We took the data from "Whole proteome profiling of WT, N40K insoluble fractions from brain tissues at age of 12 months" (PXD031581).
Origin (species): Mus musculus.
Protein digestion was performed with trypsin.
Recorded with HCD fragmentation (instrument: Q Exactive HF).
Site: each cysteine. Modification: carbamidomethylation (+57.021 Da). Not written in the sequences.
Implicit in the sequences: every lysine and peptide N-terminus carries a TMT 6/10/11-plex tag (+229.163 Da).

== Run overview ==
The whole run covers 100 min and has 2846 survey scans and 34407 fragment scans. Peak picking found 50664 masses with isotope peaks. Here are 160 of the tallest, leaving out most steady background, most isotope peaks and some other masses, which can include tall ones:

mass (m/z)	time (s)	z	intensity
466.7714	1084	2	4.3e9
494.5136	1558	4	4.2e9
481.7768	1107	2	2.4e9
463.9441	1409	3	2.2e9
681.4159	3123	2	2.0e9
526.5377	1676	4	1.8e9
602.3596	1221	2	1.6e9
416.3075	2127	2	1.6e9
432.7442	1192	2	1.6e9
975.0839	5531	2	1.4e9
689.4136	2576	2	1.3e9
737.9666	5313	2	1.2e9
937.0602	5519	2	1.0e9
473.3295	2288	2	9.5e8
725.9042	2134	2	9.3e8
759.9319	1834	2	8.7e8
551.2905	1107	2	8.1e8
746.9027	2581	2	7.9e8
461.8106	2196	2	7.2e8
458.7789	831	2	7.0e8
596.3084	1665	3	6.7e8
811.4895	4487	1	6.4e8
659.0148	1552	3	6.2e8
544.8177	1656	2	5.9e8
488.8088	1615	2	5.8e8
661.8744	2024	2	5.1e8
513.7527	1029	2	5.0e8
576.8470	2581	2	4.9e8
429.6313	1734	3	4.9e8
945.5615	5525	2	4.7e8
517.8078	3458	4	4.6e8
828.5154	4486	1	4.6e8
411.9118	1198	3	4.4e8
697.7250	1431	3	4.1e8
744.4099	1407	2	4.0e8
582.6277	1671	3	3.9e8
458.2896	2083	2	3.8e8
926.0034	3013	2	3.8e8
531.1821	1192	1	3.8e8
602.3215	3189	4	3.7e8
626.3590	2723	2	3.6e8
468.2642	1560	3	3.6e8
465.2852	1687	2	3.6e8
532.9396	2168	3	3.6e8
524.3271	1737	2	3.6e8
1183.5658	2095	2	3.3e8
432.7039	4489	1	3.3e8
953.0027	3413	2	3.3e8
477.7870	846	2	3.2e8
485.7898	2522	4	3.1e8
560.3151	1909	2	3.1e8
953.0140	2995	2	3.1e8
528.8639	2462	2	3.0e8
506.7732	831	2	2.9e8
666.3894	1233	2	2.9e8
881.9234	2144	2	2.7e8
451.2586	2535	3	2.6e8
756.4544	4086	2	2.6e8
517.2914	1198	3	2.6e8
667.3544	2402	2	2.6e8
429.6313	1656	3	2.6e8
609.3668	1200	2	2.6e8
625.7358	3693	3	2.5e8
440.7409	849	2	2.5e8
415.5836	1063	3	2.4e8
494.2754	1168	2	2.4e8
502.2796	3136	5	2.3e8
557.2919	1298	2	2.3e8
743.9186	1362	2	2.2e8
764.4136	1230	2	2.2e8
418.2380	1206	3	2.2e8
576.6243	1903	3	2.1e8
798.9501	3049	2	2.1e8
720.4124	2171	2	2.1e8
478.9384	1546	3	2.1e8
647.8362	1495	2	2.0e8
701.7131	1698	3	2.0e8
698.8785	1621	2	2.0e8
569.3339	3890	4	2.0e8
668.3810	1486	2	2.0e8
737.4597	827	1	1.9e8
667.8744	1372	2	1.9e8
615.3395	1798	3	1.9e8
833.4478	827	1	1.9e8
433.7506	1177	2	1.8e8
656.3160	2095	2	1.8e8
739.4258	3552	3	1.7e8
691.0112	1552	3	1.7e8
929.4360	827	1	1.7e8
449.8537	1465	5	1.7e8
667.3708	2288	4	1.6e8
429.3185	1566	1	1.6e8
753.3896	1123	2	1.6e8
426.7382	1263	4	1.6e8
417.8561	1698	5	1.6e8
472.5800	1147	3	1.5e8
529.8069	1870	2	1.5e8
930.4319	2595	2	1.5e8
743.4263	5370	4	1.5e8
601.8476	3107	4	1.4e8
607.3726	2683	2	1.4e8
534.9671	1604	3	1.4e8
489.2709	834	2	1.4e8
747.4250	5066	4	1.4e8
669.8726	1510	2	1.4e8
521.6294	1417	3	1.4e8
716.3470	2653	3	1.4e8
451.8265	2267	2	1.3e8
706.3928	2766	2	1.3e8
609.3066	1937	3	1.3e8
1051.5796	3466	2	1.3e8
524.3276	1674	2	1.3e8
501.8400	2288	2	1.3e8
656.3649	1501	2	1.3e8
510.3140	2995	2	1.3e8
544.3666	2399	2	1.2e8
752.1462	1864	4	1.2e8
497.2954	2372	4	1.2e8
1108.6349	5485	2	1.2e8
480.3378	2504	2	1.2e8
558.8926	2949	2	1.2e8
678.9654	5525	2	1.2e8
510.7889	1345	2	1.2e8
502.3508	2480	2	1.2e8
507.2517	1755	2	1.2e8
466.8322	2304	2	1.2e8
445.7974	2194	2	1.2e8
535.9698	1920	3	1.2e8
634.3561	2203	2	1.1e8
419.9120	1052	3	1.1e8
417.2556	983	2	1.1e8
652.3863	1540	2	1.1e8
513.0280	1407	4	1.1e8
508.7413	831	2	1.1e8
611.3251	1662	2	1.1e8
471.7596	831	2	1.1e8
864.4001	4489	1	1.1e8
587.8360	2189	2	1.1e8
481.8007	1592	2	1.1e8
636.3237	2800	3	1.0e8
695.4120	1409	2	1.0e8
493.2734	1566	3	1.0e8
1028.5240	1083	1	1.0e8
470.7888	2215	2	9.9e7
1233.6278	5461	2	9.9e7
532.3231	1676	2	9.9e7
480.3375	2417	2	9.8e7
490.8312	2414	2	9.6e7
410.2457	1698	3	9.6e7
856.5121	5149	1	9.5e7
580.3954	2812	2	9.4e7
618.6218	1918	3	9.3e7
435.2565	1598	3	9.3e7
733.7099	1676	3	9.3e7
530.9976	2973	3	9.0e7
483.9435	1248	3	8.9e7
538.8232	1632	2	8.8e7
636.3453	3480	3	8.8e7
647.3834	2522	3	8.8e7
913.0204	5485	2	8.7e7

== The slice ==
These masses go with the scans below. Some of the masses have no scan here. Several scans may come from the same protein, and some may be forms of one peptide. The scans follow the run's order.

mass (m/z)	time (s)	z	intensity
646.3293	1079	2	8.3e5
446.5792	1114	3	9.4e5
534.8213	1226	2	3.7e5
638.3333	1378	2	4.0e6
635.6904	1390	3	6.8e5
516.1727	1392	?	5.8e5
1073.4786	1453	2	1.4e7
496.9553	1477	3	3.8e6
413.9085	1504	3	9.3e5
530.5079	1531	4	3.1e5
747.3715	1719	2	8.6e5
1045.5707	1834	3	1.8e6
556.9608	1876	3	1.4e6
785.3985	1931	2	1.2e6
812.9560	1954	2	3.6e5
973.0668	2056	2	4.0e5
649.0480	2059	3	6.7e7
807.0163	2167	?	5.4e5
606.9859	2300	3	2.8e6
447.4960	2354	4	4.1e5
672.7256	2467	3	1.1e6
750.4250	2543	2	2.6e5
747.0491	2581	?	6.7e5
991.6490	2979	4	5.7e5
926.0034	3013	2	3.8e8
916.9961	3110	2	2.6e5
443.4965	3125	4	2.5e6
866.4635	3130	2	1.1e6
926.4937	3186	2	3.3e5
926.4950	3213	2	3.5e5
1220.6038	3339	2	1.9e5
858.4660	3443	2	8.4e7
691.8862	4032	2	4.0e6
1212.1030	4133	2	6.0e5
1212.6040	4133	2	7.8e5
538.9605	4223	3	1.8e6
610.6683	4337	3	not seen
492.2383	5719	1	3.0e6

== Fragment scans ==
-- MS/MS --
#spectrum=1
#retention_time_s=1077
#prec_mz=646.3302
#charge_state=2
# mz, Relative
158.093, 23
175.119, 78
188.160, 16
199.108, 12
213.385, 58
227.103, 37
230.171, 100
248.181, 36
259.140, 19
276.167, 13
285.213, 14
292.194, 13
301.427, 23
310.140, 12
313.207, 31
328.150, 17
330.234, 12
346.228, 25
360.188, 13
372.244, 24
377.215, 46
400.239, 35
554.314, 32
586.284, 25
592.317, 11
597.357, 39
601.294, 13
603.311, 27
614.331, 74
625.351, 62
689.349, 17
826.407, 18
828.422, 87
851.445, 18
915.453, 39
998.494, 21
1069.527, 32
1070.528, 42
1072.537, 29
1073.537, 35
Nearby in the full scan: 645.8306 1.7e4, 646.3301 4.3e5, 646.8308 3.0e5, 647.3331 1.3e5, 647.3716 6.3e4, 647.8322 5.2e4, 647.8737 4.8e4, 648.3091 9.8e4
Assigned peaks:
  175.119 y1
  276.167 y2
  377.215 y3
  603.311 y5
  828.422 y8
  689.349 b5
  915.453 b7
  158.093 y1-NH3
  259.140 y2-NH3
  360.188 y3-NH3
  586.284 y5-NH3
  400.239 b2-CH4SO
  554.314 b4-CH4SO
  625.351 b5-CH4SO
  851.445 b7-CH4SO
  614.331 p-CH4SO^2
  310.140 internal PET-H2O
  328.150 internal PET
  230.171 cleaved tag
Best candidate: M[Oxidation]SPGAPETTR (99%)
From: Frmpd3 (Frmpd3, A0A3G0YW97)

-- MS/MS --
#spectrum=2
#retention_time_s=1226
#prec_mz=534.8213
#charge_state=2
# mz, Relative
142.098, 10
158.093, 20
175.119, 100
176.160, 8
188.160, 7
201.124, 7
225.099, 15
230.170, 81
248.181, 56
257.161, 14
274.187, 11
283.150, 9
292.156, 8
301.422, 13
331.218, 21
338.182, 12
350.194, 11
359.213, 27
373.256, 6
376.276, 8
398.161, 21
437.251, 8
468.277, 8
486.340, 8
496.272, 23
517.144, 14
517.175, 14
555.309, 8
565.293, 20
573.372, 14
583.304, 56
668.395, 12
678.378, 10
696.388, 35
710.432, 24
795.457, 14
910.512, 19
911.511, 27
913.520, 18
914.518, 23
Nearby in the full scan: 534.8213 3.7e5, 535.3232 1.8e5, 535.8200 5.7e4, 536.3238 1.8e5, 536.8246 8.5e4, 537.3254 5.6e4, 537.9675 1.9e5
Assigned peaks:
  175.119 y1
  274.187 y2
  373.256 y3
  486.340 y4
  573.372 y5
  710.432 y6
  359.213 b1
  496.272 b2
  583.304 b3
  696.388 b4
  795.457 b5
  158.093 y1-NH3
  257.161 y2-NH3
  565.293 b3-H2O
  678.378 b4-H2O
  331.218 a1
  468.277 a2
  555.309 a3
  668.395 a4
  201.124 internal SL
  225.099 internal HS
  338.182 internal HSL
  437.251 internal HSLV
  230.170 cleaved tag
Best candidate: EHSLVVR (99%)
From: Netrin receptor UNC5A (Unc5a, Q8K1S4)

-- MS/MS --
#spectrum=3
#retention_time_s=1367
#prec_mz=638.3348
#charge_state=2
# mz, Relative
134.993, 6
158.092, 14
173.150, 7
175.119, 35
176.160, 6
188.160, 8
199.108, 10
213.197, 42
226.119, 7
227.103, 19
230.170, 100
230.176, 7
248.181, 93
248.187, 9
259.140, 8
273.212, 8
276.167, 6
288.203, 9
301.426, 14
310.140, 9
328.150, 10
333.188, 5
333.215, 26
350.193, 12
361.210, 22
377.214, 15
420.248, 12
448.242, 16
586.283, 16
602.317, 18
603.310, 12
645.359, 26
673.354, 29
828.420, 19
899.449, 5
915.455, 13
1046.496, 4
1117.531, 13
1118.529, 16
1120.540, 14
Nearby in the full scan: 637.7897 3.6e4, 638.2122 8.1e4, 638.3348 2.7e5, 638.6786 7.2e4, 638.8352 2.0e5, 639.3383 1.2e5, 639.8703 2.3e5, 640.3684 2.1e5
Compared with scan 1, this peptide measures about 15.99 Da lighter. The peaks in common include that scan's y1, y2, y3, y5 and y8. Shifted by that mass: that scan's b5 to 673.354, b7 to 899.449.
Assigned peaks:
  175.119 y1
  276.167 y2
  377.214 y3
  603.310 y5
  828.420 y8
  915.455 y9
  361.210 b1
  448.242 b2
  602.317 b4
  673.354 b5
  899.449 b7
  158.092 y1-NH3
  259.140 y2-NH3
  586.283 y5-NH3
  333.215 a1
  420.248 a2
  645.359 a5
  226.119 internal PGA
  310.140 internal PET-H2O
  328.150 internal PET
  230.170 cleaved tag
Best candidate: MSPGAPETTR (99%)
From: Frmpd3 (Frmpd3, A0A3G0YW97)

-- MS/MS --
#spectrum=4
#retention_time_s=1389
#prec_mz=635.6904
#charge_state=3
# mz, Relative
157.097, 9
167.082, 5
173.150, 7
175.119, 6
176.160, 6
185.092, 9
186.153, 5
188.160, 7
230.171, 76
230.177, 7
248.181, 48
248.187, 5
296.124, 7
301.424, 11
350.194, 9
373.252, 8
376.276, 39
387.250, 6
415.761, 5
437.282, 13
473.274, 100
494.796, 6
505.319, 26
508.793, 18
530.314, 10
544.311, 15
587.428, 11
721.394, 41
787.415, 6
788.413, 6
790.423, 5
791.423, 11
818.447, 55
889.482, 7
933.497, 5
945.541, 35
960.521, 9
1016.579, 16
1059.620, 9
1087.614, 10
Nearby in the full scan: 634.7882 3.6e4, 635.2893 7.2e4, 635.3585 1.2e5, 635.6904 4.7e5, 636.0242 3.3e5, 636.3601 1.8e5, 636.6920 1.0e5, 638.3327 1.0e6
Assigned peaks:
  376.276 y1
  505.319 y2
  721.394 y4
  818.447 y5
  889.482 y6
  960.521 y7
  587.428 b1
  387.250 b3^2
  415.761 b4^2
  945.541 b5
  473.274 b5^2
  1016.579 b6
  508.793 b6^2
  1087.614 b7
  544.311 b7^2
  1059.620 a7
  157.097 internal PS-CO
  167.082 internal PS-H2O
  185.092 internal PS
  230.171 cleaved tag
Best candidate: KGEGDAAPSEEK (99%)
From: Neuromodulin (Gap43, P06837)

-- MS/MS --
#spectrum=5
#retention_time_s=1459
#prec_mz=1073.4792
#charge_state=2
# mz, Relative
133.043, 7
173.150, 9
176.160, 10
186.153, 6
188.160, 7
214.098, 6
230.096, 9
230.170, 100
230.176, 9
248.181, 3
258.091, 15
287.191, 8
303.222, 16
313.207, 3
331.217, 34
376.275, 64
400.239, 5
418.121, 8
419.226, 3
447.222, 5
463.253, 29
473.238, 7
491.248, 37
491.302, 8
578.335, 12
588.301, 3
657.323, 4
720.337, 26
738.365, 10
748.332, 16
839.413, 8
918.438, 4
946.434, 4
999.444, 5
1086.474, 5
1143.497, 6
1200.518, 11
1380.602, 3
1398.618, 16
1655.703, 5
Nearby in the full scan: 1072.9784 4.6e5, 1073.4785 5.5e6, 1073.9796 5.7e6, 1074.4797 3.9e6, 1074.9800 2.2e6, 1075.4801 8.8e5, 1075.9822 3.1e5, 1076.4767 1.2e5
Assigned peaks:
  376.275 y1
  491.302 y2
  578.335 y3
  738.365 y4
  839.413 y5
  999.444 y6
  1086.474 y7
  1143.497 y8
  1200.518 y9
  1398.618 y11
  1655.703 y13
  331.217 b1
  491.248 b2
  588.301 b3
  748.332 b4
  946.434 b6
  1380.602 y11-H2O
  473.238 b2-H2O
  303.222 a1
  463.253 a2
  720.337 a4
  918.438 a6
  230.096 internal CP-CO
  258.091 internal CP
  418.121 internal CPC
  133.043 immonium C(cam)
  230.170 cleaved tag
Best candidate: TCPCPTGGSCTCSDK (99%)
From: Metallothionein-3 (Mt3, P28184)

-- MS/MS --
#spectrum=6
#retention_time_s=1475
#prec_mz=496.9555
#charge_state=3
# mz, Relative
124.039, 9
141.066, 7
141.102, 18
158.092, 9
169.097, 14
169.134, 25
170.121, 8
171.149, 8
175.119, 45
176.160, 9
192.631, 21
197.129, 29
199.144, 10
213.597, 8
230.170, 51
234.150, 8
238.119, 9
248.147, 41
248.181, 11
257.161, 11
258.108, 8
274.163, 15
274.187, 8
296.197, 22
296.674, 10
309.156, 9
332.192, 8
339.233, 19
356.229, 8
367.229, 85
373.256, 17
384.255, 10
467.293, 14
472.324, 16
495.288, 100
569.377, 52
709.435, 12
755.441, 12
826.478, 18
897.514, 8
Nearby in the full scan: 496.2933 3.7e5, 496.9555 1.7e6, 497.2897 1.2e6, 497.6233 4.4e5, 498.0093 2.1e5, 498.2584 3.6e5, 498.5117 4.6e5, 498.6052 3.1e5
Assigned peaks:
  175.119 y1
  367.229 b1
  495.288 b3
  248.147 b3^2
  296.674 b4^2
  158.092 y1-NH3
  339.233 a1
  467.293 a3
  230.170 cleaved tag
Best candidate: HAGPIVSVWHR with an M+1 precursor (25%); alternatively something unlisted (75%)
From: Regulation of nuclear pre-mRNA domain-containing protein 1B (Rprd1b, Q9CSU0), if the peptide is right

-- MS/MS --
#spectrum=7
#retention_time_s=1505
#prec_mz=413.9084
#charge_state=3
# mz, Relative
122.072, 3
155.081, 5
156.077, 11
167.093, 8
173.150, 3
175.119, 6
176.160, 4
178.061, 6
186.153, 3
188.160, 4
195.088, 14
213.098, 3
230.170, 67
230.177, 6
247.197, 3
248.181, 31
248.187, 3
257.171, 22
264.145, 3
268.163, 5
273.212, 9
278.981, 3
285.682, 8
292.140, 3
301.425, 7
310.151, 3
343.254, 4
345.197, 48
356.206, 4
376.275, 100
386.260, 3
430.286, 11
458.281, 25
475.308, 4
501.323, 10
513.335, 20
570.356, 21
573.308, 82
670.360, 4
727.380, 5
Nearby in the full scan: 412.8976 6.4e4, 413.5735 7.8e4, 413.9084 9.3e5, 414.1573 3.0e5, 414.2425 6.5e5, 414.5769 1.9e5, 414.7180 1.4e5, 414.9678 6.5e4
Assigned peaks:
  376.275 y1
  513.335 y2
  257.171 y2^2
  570.356 y3
  285.682 y3^2
  345.197 b1
  458.281 b2
  573.308 b3
  670.360 b4
  727.380 b5
  430.286 a2
  155.081 internal PG
  167.093 internal GH-CO
  195.088 internal GH
  292.140 internal PGH
  230.170 cleaved tag
Best candidate: DLDPGHK (99%)
From: Tenascin XB (Tnxb, A0A5F8MPH8)

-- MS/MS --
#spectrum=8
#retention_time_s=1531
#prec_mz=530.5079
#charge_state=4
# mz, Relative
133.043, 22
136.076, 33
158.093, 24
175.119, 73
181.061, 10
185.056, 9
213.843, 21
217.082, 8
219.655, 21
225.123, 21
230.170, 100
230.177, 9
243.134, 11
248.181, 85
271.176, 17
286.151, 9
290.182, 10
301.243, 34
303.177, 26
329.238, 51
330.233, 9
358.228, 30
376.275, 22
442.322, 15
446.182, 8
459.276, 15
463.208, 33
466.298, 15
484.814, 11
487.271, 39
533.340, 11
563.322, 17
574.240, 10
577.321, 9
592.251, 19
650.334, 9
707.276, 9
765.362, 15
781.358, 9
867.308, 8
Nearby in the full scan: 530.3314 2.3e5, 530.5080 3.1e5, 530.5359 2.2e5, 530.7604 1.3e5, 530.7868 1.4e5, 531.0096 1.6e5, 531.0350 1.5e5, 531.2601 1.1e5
Assigned peaks:
  175.119 y1
  303.177 y3
  463.208 y4
  592.251 y5
  707.276 y6
  867.308 y7
  329.238 b1
  466.298 b2
  577.321 b8^2
  158.093 y1-NH3
  286.151 y3-NH3
  446.182 y4-NH3
  574.240 y5-H2O
  301.243 a1
  133.043 immonium C(cam)
  230.170 cleaved tag
Best candidate: VHTGERPFVCDECGAR (99%)
From: GDNF-inducible zinc finger protein 1 (Gzf1, Q4VBD9)

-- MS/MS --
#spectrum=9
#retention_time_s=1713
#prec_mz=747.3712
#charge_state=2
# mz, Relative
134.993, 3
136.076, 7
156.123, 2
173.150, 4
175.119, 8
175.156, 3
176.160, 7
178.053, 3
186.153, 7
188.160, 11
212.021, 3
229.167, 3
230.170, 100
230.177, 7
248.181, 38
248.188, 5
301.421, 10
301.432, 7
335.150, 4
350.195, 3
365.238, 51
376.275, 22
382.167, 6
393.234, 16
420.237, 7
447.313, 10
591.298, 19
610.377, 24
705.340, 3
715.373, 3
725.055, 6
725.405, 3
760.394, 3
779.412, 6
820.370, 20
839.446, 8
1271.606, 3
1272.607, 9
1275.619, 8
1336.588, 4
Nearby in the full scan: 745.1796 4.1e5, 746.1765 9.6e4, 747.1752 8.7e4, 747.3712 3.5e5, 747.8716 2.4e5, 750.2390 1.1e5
Assigned peaks:
  376.275 y1
  447.313 y2
  610.377 y3
  725.405 y4
  839.446 y5
  393.234 b1
  591.298 b3-CH4SO
  705.340 b4-CH4SO
  820.370 b5-CH4SO
  365.238 a1
  715.373 p-CH4SO^2
  136.076 immonium Y
  230.170 cleaved tag
Best candidate: YM[Oxidation]DNDYAK (99%)
From: Gamma-soluble NSF attachment protein (Napg, Q9CWZ7)

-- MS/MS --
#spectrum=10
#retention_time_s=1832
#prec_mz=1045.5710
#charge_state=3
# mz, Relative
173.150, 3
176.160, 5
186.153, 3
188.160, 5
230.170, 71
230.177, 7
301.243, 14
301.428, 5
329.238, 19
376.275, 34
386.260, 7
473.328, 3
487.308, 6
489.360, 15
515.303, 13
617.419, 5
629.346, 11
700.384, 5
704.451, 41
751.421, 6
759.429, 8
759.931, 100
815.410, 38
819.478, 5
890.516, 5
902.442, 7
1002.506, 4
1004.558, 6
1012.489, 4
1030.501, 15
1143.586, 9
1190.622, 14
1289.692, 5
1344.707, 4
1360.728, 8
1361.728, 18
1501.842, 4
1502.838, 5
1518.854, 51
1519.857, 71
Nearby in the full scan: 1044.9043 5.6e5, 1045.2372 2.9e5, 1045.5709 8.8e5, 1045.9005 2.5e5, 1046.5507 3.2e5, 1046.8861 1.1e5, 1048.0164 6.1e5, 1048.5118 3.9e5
Assigned peaks: none
Best candidate: unidentified

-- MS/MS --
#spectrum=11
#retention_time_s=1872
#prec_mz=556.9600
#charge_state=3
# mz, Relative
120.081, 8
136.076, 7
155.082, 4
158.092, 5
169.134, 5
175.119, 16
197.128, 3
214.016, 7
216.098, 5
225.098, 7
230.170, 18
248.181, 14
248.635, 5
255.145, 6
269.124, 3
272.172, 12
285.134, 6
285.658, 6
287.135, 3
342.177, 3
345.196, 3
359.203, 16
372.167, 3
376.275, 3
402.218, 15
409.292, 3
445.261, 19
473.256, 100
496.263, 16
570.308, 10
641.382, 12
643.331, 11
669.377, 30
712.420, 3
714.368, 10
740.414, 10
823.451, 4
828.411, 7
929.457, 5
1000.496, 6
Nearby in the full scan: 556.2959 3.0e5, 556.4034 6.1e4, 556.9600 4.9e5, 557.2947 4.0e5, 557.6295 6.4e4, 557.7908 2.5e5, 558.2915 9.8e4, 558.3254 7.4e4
Assigned peaks:
  175.119 y1
  272.172 y2
  359.203 y3
  496.263 y4
  248.635 y4^2
  643.331 y5
  714.368 y6
  828.411 y7
  929.457 y8
  1000.496 y9
  345.196 b1
  402.218 b2
  473.256 b3
  570.308 b4
  669.377 b5
  740.414 b6
  158.092 y1-NH3
  255.145 y2-NH3
  342.177 y3-NH3
  823.451 b7-H2O
  445.261 a3
  641.382 a5
  712.420 a6
  169.134 internal PV-CO
  197.128 internal PV
  216.098 internal TN
  225.098 internal HS
  269.124 internal ATN-H2O
  285.134 internal FH
  287.135 internal ATN
  372.167 internal FHS
  120.081 immonium F
  230.170 cleaved tag
Best candidate: DGAPVATNAFHSPR (99%)
From: GPI-anchor transamidase component PIGS (Pigs, Q6PD26)

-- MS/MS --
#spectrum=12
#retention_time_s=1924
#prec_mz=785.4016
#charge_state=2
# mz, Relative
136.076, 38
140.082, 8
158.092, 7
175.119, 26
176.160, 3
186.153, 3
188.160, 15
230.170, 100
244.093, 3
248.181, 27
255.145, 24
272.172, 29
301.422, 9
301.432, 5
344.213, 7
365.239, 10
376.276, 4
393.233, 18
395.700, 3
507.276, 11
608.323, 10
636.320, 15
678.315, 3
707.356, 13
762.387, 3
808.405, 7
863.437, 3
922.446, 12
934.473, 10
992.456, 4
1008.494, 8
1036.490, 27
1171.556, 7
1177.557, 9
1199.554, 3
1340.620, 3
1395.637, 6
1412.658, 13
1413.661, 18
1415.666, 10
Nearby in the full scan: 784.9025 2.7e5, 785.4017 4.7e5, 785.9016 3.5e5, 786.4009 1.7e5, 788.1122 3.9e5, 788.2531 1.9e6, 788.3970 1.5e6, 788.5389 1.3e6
Assigned peaks:
  175.119 y1
  272.172 y2
  762.387 y7
  863.437 y8
  934.473 y9
  1177.557 y11
  393.233 b1
  507.276 b2
  636.320 b3
  707.356 b4
  808.405 b5
  922.446 b7
  1036.490 b8
  1199.554 b9
  158.092 y1-NH3
  255.145 y2-NH3
  365.239 a1
  608.323 a3
  1008.494 a8
  1171.556 a9
  244.093 internal NE
  136.076 immonium Y
  230.170 cleaved tag
Best candidate: YNEATGGNYVPR (99%)
From: Tubulin beta-4A chain (Tubb4a, Q9D6F9)

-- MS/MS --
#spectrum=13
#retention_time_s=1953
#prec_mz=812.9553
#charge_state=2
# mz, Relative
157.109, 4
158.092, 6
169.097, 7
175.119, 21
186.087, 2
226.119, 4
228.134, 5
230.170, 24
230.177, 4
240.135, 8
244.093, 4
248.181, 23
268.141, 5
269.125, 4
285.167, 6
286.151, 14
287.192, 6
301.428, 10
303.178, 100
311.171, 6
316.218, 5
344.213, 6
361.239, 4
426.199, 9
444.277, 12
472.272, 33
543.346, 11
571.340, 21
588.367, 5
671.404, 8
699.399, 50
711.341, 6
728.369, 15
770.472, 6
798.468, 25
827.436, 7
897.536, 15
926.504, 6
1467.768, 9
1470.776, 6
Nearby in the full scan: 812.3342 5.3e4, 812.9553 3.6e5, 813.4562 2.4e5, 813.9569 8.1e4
Assigned peaks:
  175.119 y1
  303.178 y2
  728.369 y7
  827.436 y8
  926.504 y9
  287.192 b1
  344.213 b2
  472.272 b3
  571.340 b4
  699.399 b5
  798.468 b6
  897.536 b7
  157.109 y1-H2O
  158.092 y1-NH3
  285.167 y2-H2O
  286.151 y2-NH3
  711.341 y7-NH3
  316.218 a2
  444.277 a3
  543.346 a4
  671.404 a5
  770.472 a6
  169.097 internal PA
  186.087 internal GQ
  228.134 internal QV
  240.135 internal PAA
  244.093 internal DQ
  311.171 internal PAAA
  426.199 internal PAAAD
  230.170 cleaved tag
Best candidate: GGQVQVVPAAADQR (99%)
From: Tenascin XB (Tnxb, A0A5F8MPH8)

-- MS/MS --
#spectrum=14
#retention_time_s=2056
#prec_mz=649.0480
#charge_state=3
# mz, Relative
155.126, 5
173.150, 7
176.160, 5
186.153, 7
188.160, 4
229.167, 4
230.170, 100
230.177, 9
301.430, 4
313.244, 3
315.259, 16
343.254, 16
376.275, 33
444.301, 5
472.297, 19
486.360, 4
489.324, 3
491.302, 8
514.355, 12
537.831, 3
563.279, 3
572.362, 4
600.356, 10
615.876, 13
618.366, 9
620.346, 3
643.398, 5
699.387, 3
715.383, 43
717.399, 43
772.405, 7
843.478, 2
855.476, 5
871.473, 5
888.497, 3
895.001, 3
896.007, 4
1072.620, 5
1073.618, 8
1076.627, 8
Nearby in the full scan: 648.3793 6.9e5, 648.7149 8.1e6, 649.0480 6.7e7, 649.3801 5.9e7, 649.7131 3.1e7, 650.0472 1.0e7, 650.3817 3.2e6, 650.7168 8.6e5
Assigned peaks:
  376.275 y1
  491.302 y2
  620.346 y3
  717.399 y4
  537.831 y5^2
  615.876 y7^2
  343.254 b1
  472.297 b2
  600.356 b3
  715.383 b4
  772.405 b5
  871.473 b6
  699.387 y4-H2O
  315.259 a1
  444.301 a2
  572.362 a3
  843.478 a6
  514.355 internal GVK
  230.170 cleaved tag
Best candidate: IEQDGVKPEDK (99%)
From: Neuromodulin (Gap43, P06837)

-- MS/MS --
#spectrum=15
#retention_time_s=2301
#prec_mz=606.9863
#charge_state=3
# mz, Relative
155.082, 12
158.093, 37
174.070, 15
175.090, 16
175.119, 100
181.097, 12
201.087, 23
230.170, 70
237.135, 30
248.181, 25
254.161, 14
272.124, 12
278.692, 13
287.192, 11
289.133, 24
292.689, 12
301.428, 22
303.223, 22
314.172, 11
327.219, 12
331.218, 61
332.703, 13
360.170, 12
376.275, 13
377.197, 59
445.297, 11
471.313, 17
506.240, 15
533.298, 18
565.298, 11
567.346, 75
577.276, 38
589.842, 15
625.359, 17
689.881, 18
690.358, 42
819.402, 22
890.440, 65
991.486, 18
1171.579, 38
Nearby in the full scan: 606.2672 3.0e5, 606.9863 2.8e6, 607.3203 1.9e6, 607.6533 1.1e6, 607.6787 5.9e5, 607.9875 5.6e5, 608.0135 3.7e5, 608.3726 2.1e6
Assigned peaks:
  175.119 y1
  377.197 y3
  506.240 y4
  577.276 y5
  690.358 y6
  819.402 y7
  890.440 y8
  991.486 y9
  331.218 b1
  292.689 b3^2
  565.298 b8^2
  158.093 y1-NH3
  289.133 y2-NH3
  360.170 y3-NH3
  1171.579 y11-CH4SO
  567.346 b3-NH3
  332.703 b4-NH3^2
  303.223 a1
  201.087 internal AE
  254.161 internal PR
  272.124 internal AEA
  314.172 internal AEL
  230.170 cleaved tag
Best candidate: TPRPM[Oxidation]TAELAEAMR (99%)
From: Contactin-associated protein 1 (Cntnap1, O54991)

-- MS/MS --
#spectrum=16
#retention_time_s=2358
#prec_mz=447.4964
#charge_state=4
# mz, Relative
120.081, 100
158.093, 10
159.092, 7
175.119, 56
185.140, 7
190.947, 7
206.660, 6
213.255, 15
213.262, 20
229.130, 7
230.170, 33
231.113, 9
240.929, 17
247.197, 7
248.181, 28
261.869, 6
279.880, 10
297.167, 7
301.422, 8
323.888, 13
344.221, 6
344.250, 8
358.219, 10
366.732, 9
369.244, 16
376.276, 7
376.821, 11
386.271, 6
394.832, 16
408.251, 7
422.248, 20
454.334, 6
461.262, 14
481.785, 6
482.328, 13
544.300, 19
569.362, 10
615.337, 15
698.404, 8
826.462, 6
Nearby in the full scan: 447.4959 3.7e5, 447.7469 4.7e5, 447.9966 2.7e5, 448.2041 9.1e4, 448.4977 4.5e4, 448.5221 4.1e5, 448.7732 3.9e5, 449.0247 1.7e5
Assigned peaks:
  175.119 y1
  386.271 b1
  358.219 b4^2
  422.248 b5^2
  158.093 y1-NH3
  461.262 y3-NH3
  482.328 b2-NH3
  569.362 b3-NH3
  698.404 b4-NH3
  826.462 b5-NH3
  120.081 immonium F
  230.170 cleaved tag
Best candidate: RISEQFTAM[Oxidation]FRR (90%)
From: Tubulin beta-4A chain (Tubb4a, Q9D6F9) (or a close relative)

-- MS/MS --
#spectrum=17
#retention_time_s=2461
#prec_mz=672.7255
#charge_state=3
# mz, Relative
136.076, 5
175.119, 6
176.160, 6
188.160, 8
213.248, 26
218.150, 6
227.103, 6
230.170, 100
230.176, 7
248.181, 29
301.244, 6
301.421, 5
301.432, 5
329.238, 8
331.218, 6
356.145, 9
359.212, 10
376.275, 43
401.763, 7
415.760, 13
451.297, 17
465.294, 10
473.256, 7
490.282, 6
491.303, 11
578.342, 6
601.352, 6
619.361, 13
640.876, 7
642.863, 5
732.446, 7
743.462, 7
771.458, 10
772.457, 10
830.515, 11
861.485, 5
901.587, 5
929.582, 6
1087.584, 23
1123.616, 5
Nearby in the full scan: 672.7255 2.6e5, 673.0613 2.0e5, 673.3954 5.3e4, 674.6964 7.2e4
Assigned peaks:
  376.275 y1
  491.303 y2
  619.361 y3
  732.446 y4
  861.485 y5
  1087.584 y7
  772.457 y9^2
  359.212 b1
  473.256 b2
  830.515 b3
  415.760 b3^2
  929.582 b4
  465.294 b4^2
  578.342 b6^2
  642.863 b7^2
  601.352 y3-H2O
  331.218 a1
  901.587 a4
  356.145 internal PEE
  230.170 cleaved tag
Best candidate: ENKVPEELQDK (99%)
From: GRB10-interacting GYF protein 1 (Gigyf1, Q99MR1)

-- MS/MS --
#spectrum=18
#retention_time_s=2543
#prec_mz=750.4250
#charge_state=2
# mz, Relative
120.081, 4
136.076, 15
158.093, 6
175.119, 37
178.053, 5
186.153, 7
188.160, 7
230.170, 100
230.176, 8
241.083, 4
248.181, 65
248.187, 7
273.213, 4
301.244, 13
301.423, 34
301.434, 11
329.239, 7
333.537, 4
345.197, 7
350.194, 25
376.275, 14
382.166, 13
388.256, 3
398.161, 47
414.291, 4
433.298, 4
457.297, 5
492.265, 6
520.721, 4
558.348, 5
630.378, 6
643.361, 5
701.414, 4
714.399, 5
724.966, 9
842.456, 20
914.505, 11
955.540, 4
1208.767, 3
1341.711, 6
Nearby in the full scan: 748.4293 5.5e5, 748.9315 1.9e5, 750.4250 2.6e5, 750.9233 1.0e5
Assigned peaks:
  175.119 y1
  914.505 y8
  329.239 b1
  457.297 b2
  643.361 b4
  714.399 b5
  842.456 b6
  955.540 b7
  158.093 y1-NH3
  301.244 a1
  558.348 a3
  230.170 cleaved tag
Best candidate: VQEGAQILQER (99%)
From: E3 ubiquitin-protein ligase TRIM62 (Trim62, Q80V85)

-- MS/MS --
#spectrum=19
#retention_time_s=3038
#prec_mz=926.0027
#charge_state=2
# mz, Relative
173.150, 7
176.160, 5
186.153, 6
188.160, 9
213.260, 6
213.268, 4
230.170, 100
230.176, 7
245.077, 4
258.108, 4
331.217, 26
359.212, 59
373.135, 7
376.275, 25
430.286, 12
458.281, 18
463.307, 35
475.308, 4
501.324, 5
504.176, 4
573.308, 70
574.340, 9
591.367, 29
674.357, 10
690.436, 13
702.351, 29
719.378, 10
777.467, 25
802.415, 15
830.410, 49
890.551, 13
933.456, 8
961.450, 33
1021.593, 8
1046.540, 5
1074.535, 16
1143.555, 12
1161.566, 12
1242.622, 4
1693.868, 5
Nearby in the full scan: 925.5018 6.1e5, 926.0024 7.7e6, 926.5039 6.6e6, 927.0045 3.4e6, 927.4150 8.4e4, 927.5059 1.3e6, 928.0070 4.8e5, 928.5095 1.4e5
Assigned peaks:
  376.275 y1
  463.307 y2
  591.367 y3
  690.436 y4
  777.467 y5
  890.551 y6
  1021.593 y7
  359.212 b1
  458.281 b2
  573.308 b3
  702.351 b4
  830.410 b5
  961.450 b6
  1074.535 b7
  1161.566 b8
  574.340 y3-NH3
  1143.555 b8-H2O
  1242.622 b9-H2O
  331.217 a1
  430.286 a2
  674.357 a4
  802.415 a5
  933.456 a6
  1046.540 a7
  245.077 internal DE
  258.108 internal EQ
  373.135 internal DEQ
  504.176 internal DEQM
  230.170 cleaved tag
Best candidate: EVDEQMLSVQSK (99%)
From: Tubulin beta-4A chain (Tubb4a, Q9D6F9)

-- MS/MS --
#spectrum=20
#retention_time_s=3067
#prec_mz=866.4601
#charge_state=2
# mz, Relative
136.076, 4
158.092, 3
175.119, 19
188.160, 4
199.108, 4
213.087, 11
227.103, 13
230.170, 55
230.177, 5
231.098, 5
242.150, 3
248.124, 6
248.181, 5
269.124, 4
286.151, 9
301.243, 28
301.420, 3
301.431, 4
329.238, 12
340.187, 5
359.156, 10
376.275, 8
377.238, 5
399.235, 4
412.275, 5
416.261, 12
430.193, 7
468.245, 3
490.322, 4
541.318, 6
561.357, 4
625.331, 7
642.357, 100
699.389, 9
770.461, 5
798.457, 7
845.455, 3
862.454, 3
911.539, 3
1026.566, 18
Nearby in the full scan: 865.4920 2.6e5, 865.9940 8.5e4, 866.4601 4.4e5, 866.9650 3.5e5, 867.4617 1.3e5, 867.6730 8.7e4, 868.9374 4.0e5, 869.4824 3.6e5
Assigned peaks:
  175.119 y1
  416.261 y3
  642.357 y5
  1026.566 y9
  329.238 b1
  862.454 b6
  158.092 y1-NH3
  286.151 y2-NH3
  399.235 y3-NH3
  625.331 y5-NH3
  412.275 b2-CH4SO
  541.318 b3-CH4SO
  699.389 b5-CH4SO
  798.457 b6-CH4SO
  911.539 b7-CH4SO
  301.243 a1
  199.108 internal PE-CO
  213.087 internal DP
  227.103 internal PE
  231.098 internal ET
  242.150 internal IQ
  340.187 internal PEI
  468.245 internal PEIQ
  230.170 cleaved tag
Best candidate: VM[Oxidation]ETGVIDPEIQR (99%)
From: Contactin-associated protein 1 (Cntnap1, O54991)

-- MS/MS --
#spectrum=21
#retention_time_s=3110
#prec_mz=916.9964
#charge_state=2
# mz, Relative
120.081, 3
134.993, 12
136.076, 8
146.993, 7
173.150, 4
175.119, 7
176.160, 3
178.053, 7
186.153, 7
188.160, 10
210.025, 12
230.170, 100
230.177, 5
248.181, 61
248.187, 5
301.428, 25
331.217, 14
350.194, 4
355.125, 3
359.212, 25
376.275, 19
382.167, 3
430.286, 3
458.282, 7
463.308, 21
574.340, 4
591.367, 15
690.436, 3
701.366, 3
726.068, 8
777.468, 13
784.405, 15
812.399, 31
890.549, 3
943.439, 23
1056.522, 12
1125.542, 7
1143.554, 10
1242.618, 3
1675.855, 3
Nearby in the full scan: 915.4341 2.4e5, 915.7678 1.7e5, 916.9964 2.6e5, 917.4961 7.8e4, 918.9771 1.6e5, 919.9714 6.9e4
Compared with scan 19, the neutral mass is about 18.01 Da lighter. Shared peaks include scan 19's b1, b2, y1, y2, y3, y4, y5 and y6. Shifted by that mass: scan 19's b5 to 812.399, b6 to 943.439, b7 to 1056.522, b8 to 1143.554.
Assigned peaks:
  376.275 y1
  463.308 y2
  591.367 y3
  690.436 y4
  777.468 y5
  890.549 y6
  359.212 b1
  458.282 b2
  812.399 b5
  943.439 b6
  1056.522 b7
  1143.554 b8
  1242.618 b9
  574.340 y3-NH3
  1125.542 b8-H2O
  331.217 a1
  430.286 a2
  784.405 a5
  355.125 internal D[Dehydrated]EQ
  230.170 cleaved tag
Best candidate: EVD[Dehydrated]EQMLSVQSK (75%); alternatively EVDE[Dehydrated]QMLSVQSK (15%)
From: Tubulin beta-4A chain (Tubb4a, Q9D6F9)

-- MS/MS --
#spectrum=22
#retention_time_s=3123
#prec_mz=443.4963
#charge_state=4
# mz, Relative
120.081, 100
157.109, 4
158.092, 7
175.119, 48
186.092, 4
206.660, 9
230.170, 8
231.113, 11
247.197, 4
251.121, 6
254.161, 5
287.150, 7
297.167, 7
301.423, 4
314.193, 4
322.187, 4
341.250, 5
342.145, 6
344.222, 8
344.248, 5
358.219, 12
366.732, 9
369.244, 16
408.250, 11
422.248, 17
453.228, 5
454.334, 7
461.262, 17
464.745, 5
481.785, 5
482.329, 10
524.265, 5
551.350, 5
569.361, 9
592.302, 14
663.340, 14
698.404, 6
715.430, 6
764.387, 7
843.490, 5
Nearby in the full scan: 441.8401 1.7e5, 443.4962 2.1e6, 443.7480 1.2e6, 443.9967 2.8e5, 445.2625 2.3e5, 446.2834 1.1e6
Against scan 16, the neutral mass is about 16.00 Da lighter. Recurring here: scan 16's b4^2, b5^2 and y1.
Assigned peaks:
  175.119 y1
  464.745 y7^2
  715.430 b4
  358.219 b4^2
  843.490 b5
  422.248 b5^2
  157.109 y1-H2O
  158.092 y1-NH3
  314.193 y2-NH3
  461.262 y3-NH3
  592.302 y4-NH3
  663.340 y5-NH3
  764.387 y6-NH3
  482.329 b2-NH3
  569.361 b3-NH3
  698.404 b4-NH3
  120.081 immonium F
  230.170 cleaved tag
Best candidate: RISEQFTAMFRR (90%)
From: Tubulin beta-4A chain (Tubb4a, Q9D6F9) (or a close relative)

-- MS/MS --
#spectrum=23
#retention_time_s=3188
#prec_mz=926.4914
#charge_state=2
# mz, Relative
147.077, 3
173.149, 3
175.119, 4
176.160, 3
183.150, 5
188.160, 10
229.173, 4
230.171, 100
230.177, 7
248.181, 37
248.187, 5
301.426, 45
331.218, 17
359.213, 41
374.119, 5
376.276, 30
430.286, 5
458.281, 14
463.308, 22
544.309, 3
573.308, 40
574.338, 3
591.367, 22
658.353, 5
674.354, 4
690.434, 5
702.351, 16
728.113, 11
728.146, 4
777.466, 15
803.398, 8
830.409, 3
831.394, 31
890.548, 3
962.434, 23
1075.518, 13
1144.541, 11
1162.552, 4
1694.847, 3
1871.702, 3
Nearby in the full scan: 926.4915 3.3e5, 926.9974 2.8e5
Relative to scan 19, the neutral mass is about 0.98 Da heavier. The peaks in common include that scan's b3, b4, y1, y2, y3, y4, y5 and y6. Shifted by that mass: that scan's b5 to 831.394, b6 to 962.434, b7 to 1075.518, b8 to 1162.552.
Assigned peaks:
  376.276 y1
  463.308 y2
  591.367 y3
  690.434 y4
  777.466 y5
  890.548 y6
  359.213 b1
  458.281 b2
  573.308 b3
  702.351 b4
  831.394 b5
  962.434 b6
  1075.518 b7
  1162.552 b8
  574.338 y3-NH3
  1144.541 b8-H2O
  331.218 a1
  430.286 a2
  674.354 a4
  803.398 a5
  374.119 internal DEQ[Deamidated]
  230.171 cleaved tag
Best candidate: EVDEQ[Deamidated]MLSVQSK (98%)
From: Tubulin beta-4A chain (Tubb4a, Q9D6F9)

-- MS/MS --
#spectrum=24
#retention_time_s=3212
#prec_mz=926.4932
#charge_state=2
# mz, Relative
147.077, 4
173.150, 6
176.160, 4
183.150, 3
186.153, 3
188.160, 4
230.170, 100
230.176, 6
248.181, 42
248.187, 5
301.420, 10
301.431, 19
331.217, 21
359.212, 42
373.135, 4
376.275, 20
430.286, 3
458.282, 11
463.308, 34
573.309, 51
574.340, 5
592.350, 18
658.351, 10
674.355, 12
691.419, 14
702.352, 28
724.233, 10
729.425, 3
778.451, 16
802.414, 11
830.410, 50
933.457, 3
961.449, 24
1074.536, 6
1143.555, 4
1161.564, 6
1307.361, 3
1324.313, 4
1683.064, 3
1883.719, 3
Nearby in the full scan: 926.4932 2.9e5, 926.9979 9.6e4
Same precursor as scan 23 and at about the same time. A modification may sit on another residue here, which would move the fragments between the two sites. The peaks in common include scan 23's b1, b2, b3, b4, y1 and y2.
Assigned peaks:
  376.275 y1
  463.308 y2
  592.350 y3
  691.419 y4
  778.451 y5
  359.212 b1
  458.282 b2
  573.309 b3
  702.352 b4
  830.410 b5
  961.449 b6
  1074.536 b7
  1161.564 b8
  574.340 y3-H2O
  1143.555 b8-H2O
  331.217 a1
  430.286 a2
  674.355 a4
  802.414 a5
  933.457 a6
  373.135 internal DEQ
  230.170 cleaved tag
Best candidate: EVDEQMLSVQ[Deamidated]SK (99%)
From: Tubulin beta-4A chain (Tubb4a, Q9D6F9)

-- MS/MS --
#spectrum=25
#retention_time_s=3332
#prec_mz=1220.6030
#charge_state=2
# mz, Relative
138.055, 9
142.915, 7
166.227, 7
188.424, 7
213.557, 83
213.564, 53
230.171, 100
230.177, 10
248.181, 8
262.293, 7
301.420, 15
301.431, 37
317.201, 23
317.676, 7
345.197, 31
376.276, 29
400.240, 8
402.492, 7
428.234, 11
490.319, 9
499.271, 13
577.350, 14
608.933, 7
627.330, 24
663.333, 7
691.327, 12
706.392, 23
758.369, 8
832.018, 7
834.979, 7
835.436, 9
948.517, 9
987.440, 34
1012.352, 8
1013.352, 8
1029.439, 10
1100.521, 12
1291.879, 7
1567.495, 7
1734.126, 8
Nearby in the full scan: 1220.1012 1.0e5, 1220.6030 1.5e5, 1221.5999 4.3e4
Assigned peaks:
  376.276 y1
  490.319 y2
  577.350 y3
  706.392 y4
  835.436 y5
  948.517 y6
  345.197 b1
  691.327 b4
  428.234 b2-CH4SO
  499.271 b3-CH4SO
  627.330 b4-CH4SO
  758.369 b5-CH4SO
  987.440 b7-CH4SO
  1100.521 b8-CH4SO
  317.201 a1
  663.333 a4
  230.171 cleaved tag
Best candidate: DM[Oxidation]AQMNDLQAQIEESNK with an M+1 precursor (90%)
From: Unconventional myosin-XVIIIa (Myo18a, Q9JMH9)

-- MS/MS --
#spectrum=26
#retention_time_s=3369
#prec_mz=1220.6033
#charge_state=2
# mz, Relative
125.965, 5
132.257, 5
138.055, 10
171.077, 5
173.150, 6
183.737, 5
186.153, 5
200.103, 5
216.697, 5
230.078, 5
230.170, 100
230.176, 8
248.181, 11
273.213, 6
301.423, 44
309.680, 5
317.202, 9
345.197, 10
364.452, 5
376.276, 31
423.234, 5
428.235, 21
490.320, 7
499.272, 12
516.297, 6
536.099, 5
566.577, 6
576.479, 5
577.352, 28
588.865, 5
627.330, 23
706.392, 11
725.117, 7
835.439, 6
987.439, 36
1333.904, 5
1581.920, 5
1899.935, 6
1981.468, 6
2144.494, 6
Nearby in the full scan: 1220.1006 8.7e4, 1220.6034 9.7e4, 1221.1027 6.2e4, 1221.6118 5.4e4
Assigned peaks:
  376.276 y1
  490.320 y2
  577.352 y3
  706.392 y4
  835.439 y5
  345.197 b1
  987.439 b7-CH4SO
  317.202 a1
  230.170 cleaved tag
Best candidate: DMAQM[Oxidation]NDLQAQIEESNK with an M+1 precursor (55%); alternatively DM[Oxidation]AQMNDLQAQIEESNK with an M+1 precursor (35%)
From: Unconventional myosin-XVIIIa (Myo18a, Q9JMH9)

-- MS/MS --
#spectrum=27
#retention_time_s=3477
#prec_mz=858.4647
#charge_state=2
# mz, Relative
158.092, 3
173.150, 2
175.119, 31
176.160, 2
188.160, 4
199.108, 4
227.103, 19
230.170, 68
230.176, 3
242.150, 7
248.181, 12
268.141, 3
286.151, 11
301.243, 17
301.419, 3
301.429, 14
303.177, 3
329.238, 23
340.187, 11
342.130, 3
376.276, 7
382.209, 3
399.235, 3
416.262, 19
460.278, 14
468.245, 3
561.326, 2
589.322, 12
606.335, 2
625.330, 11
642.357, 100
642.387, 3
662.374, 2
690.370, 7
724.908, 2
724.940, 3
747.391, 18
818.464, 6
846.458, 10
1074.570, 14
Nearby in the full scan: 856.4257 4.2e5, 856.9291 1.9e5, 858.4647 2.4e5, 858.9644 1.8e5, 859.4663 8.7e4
Against scan 20, the neutral mass is about 15.99 Da lighter. Recurring here: that scan's b1, y1, y3 and y5. Moved by the same mass: that scan's b6 to 846.458.
Assigned peaks:
  175.119 y1
  303.177 y2
  416.262 y3
  642.357 y5
  329.238 b1
  460.278 b2
  589.322 b3
  690.370 b4
  747.391 b5
  846.458 b6
  1074.570 b8
  158.092 y1-NH3
  286.151 y2-NH3
  399.235 y3-NH3
  625.330 y5-NH3
  301.243 a1
  561.326 a3
  662.374 a4
  818.464 a6
  199.108 internal PE-CO
  227.103 internal PE
  242.150 internal IQ
  340.187 internal PEI
  342.130 internal DPE
  468.245 internal PEIQ
  230.170 cleaved tag
Best candidate: VMETGVIDPEIQR (99%)
From: Contactin-associated protein 1 (Cntnap1, O54991)

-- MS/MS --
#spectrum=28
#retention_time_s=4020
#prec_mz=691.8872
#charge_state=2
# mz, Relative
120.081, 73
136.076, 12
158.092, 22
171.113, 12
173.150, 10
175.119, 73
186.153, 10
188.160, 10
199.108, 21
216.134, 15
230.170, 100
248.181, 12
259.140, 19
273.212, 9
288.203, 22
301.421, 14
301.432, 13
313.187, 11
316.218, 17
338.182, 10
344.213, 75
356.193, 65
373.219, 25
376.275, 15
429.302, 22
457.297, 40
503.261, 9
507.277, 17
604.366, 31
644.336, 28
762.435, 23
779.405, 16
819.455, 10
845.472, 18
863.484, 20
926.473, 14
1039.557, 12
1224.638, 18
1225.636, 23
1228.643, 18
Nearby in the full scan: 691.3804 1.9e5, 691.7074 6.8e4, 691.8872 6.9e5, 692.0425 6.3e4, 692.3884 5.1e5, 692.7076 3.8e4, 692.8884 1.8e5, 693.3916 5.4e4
Assigned peaks:
  175.119 y1
  373.219 y3
  779.405 y7
  926.473 y8
  1039.557 y9
  344.213 b1
  457.297 b2
  604.366 b3
  762.435 b5
  863.484 b6
  158.092 y1-NH3
  259.140 y2-NH3
  356.193 y3-NH3
  503.261 y4-NH3
  845.472 b6-H2O
  316.218 a1
  429.302 a2
  171.113 internal PT-CO
  199.108 internal PT
  120.081 immonium F
  230.170 cleaved tag
Best candidate: NLFSATFPTR (99%)
From: Frmpd3 (Frmpd3, A0A3G0YW97)

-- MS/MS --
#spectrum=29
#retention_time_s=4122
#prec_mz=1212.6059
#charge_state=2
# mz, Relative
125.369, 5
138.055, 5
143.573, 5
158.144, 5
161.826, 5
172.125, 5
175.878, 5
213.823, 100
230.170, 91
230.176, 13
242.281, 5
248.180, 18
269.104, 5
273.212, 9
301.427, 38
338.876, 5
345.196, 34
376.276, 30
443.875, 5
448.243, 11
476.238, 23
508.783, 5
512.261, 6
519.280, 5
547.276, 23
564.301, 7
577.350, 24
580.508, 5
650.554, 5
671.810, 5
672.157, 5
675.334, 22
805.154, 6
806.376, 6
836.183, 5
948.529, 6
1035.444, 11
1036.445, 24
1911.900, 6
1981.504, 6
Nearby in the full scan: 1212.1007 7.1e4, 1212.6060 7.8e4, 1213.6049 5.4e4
Assigned peaks:
  376.276 y1
  577.350 y3
  948.529 y6
  345.196 b1
  476.238 b2
  547.276 b3
  675.334 b4
  806.376 b5
  1035.444 b7
  448.243 a2
  519.280 a3
  230.170 cleaved tag
  1036.445 b7 13C
Best candidate: DMAQMNDLQAQIEESNK with an M+1 precursor (98%)
From: Unconventional myosin-XVIIIa (Myo18a, Q9JMH9)

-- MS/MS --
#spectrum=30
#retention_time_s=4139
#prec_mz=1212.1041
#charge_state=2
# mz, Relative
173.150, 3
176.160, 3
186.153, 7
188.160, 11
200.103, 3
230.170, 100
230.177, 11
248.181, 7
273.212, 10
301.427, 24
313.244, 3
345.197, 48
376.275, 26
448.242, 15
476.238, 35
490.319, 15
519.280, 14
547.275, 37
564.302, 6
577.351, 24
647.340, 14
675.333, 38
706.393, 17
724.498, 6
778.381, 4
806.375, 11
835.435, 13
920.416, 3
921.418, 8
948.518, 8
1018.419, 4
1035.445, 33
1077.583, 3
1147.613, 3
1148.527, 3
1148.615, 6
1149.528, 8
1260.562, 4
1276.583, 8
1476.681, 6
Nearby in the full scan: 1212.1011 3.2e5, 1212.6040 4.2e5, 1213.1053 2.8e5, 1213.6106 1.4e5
Assigned peaks:
  376.275 y1
  490.319 y2
  577.351 y3
  706.393 y4
  835.435 y5
  948.518 y6
  1147.613 y8
  345.197 b1
  476.238 b2
  547.275 b3
  675.333 b4
  806.375 b5
  920.416 b6
  1035.445 b7
  1148.527 b8
  1276.583 b9
  1018.419 b7-NH3
  448.242 a2
  519.280 a3
  647.340 a4
  778.381 a5
  200.103 internal AQ
  230.170 cleaved tag
Best candidate: DMAQMNDLQAQIEESNK (99%)
From: Unconventional myosin-XVIIIa (Myo18a, Q9JMH9)

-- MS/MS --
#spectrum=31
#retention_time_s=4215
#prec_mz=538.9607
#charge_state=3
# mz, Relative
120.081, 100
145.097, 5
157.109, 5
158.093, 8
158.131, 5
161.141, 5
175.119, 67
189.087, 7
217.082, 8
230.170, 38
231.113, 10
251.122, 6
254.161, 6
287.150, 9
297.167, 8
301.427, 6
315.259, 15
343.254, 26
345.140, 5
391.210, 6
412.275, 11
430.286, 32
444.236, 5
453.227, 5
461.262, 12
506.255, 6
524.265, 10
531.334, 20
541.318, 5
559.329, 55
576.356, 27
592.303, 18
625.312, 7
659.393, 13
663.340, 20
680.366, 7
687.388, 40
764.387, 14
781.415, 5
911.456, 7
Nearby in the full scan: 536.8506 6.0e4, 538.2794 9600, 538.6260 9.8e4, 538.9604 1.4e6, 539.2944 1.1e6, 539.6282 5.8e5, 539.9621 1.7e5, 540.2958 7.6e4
Against scan 22, the neutral mass is about 156.10 Da lighter. Shared peaks include that scan's y1. Shifted by that mass: that scan's b4 to 559.329 (b3 here), b5 to 687.388 (b4 here).
Assigned peaks:
  175.119 y1
  680.366 y5
  781.415 y6
  391.210 y6^2
  343.254 b1
  430.286 b2
  559.329 b3
  687.388 b4
  157.109 y1-H2O
  158.093 y1-NH3
  461.262 y3-NH3
  592.303 y4-NH3
  663.340 y5-NH3
  764.387 y6-NH3
  911.456 y7-NH3
  412.275 b2-H2O
  541.318 b3-H2O
  315.259 a1
  531.334 a3
  659.393 a4
  189.087 internal SE-CO
  217.082 internal SE
  345.140 internal SEQ
  506.255 internal AMFR
  120.081 immonium F
  230.170 cleaved tag
Best candidate: ISEQFTAMFRR (99%)
From: Tubulin beta-4A chain (Tubb4a, Q9D6F9) (or a close relative)

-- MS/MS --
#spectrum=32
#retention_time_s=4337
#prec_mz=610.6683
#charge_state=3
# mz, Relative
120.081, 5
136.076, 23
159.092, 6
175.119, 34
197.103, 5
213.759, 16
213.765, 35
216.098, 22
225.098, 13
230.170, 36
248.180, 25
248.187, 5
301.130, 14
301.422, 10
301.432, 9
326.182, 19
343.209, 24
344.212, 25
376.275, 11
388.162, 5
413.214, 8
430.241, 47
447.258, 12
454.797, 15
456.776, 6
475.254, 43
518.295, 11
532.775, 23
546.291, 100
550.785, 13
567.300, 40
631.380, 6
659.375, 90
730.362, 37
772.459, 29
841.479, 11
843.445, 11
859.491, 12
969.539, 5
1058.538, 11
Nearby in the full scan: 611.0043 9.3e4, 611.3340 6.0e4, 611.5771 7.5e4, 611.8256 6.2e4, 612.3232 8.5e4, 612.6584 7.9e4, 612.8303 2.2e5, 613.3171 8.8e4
Assigned peaks:
  175.119 y1
  343.209 y3
  430.241 y4
  567.300 y5
  730.362 y6
  843.445 y7
  1058.538 y9
  344.212 b1
  475.254 b2
  546.291 b3
  659.375 b4
  772.459 b5
  859.491 b6
  326.182 y3-NH3
  413.214 y4-NH3
  841.479 b6-H2O
  969.539 b7-H2O
  447.258 a2
  518.295 a3
  631.380 a4
  197.103 internal HS-CO
  216.098 internal SQ
  225.098 internal HS
  301.130 internal YH
  388.162 internal YHS
  136.076 immonium Y
  230.170 cleaved tag
Best candidate: NMALLSQLYHSPAR (99%)
From: ELAV-like protein 1 (Elavl1, P70372)

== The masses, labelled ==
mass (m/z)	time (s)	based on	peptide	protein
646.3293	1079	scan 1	M[Oxidation]SPGAPETTR	Frmpd3
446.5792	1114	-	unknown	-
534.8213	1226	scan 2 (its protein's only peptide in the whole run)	EHSLVVR	Unc5a (rests on one peptide)
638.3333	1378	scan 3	MSPGAPETTR	Frmpd3
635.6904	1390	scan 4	KGEGDAAPSEEK	Gap43
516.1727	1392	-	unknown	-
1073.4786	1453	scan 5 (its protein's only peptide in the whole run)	TCPCPTGGSCTCSDK	Mt3 (rests on one peptide)
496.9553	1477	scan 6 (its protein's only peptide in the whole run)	HAGPIVSVWHR with an M+1 precursor (only a guess)	Rprd1b, if the peptide is right (rests on one peptide)
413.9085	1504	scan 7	DLDPGHK	Tnxb
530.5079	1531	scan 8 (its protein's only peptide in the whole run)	VHTGERPFVCDECGAR	Gzf1 (rests on one peptide)
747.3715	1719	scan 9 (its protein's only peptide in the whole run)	YM[Oxidation]DNDYAK	Napg (rests on one peptide)
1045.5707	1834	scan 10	unknown	-
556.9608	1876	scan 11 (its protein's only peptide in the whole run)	DGAPVATNAFHSPR	Pigs (rests on one peptide)
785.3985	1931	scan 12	YNEATGGNYVPR	Tubb4a
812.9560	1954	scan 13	GGQVQVVPAAADQR	Tnxb
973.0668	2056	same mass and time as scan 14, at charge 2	IEQDGVKPEDK	Gap43
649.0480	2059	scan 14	IEQDGVKPEDK	Gap43
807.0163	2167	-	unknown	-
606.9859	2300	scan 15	TPRPM[Oxidation]TAELAEAMR	Cntnap1
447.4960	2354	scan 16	RISEQFTAM[Oxidation]FRR	Tubb4a (or a close relative)
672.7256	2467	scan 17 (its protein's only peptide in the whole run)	ENKVPEELQDK	Gigyf1 (rests on one peptide)
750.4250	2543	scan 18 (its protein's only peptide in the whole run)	VQEGAQILQER	Trim62 (rests on one peptide)
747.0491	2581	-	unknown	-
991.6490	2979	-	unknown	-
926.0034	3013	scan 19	EVDEQMLSVQSK	Tubb4a
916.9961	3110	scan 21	EVD[Dehydrated]EQMLSVQSK (site uncertain)	Tubb4a
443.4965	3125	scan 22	RISEQFTAMFRR	Tubb4a (or a close relative)
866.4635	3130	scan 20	VM[Oxidation]ETGVIDPEIQR	Cntnap1
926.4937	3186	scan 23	EVDEQ[Deamidated]MLSVQSK	Tubb4a
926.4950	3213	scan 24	EVDEQMLSVQ[Deamidated]SK	Tubb4a
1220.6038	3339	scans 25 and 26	DM[Oxidation]AQMNDLQAQIEESNK with an M+1 precursor	Myo18a
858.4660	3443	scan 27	VMETGVIDPEIQR	Cntnap1
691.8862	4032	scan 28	NLFSATFPTR	Frmpd3
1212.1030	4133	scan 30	DMAQMNDLQAQIEESNK	Myo18a
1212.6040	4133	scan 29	DMAQMNDLQAQIEESNK with an M+1 precursor	Myo18a
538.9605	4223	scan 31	ISEQFTAMFRR	Tubb4a (or a close relative)
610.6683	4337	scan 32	NMALLSQLYHSPAR	Elavl1
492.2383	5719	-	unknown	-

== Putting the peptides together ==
- Scans 1, 3 and 28: 2 peptides of Frmpd3 (Frmpd3, A0A3G0YW97). These scans cover residues 1021-1030 and 1228-1237 of its 1777 residues.
- Scans 4 and 14: 2 peptides of Neuromodulin (Gap43, P06837). These scans cover residues 20-30 and 114-125 of its 227 residues.
- Scans 7 and 13: 2 peptides of Tenascin XB (Tnxb, A0A5F8MPH8). These scans cover residues 1760-1766 and 3509-3522 of its 4356 residues.
- Scans 12, 16, 19, 21, 22, 23, 24 and 31: 4 peptides of Tubulin beta-4A chain (Tubb4a, Q9D6F9). These scans cover residues 51-62, 325-336 and 380-391 of its 444 residues. 2 of the peptides could also come from a close relative.
- Scans 15, 20 and 27: 2 peptides of Contactin-associated protein 1 (Cntnap1, O54991). These scans cover residues 1189-1201 and 1228-1241 of its 1385 residues.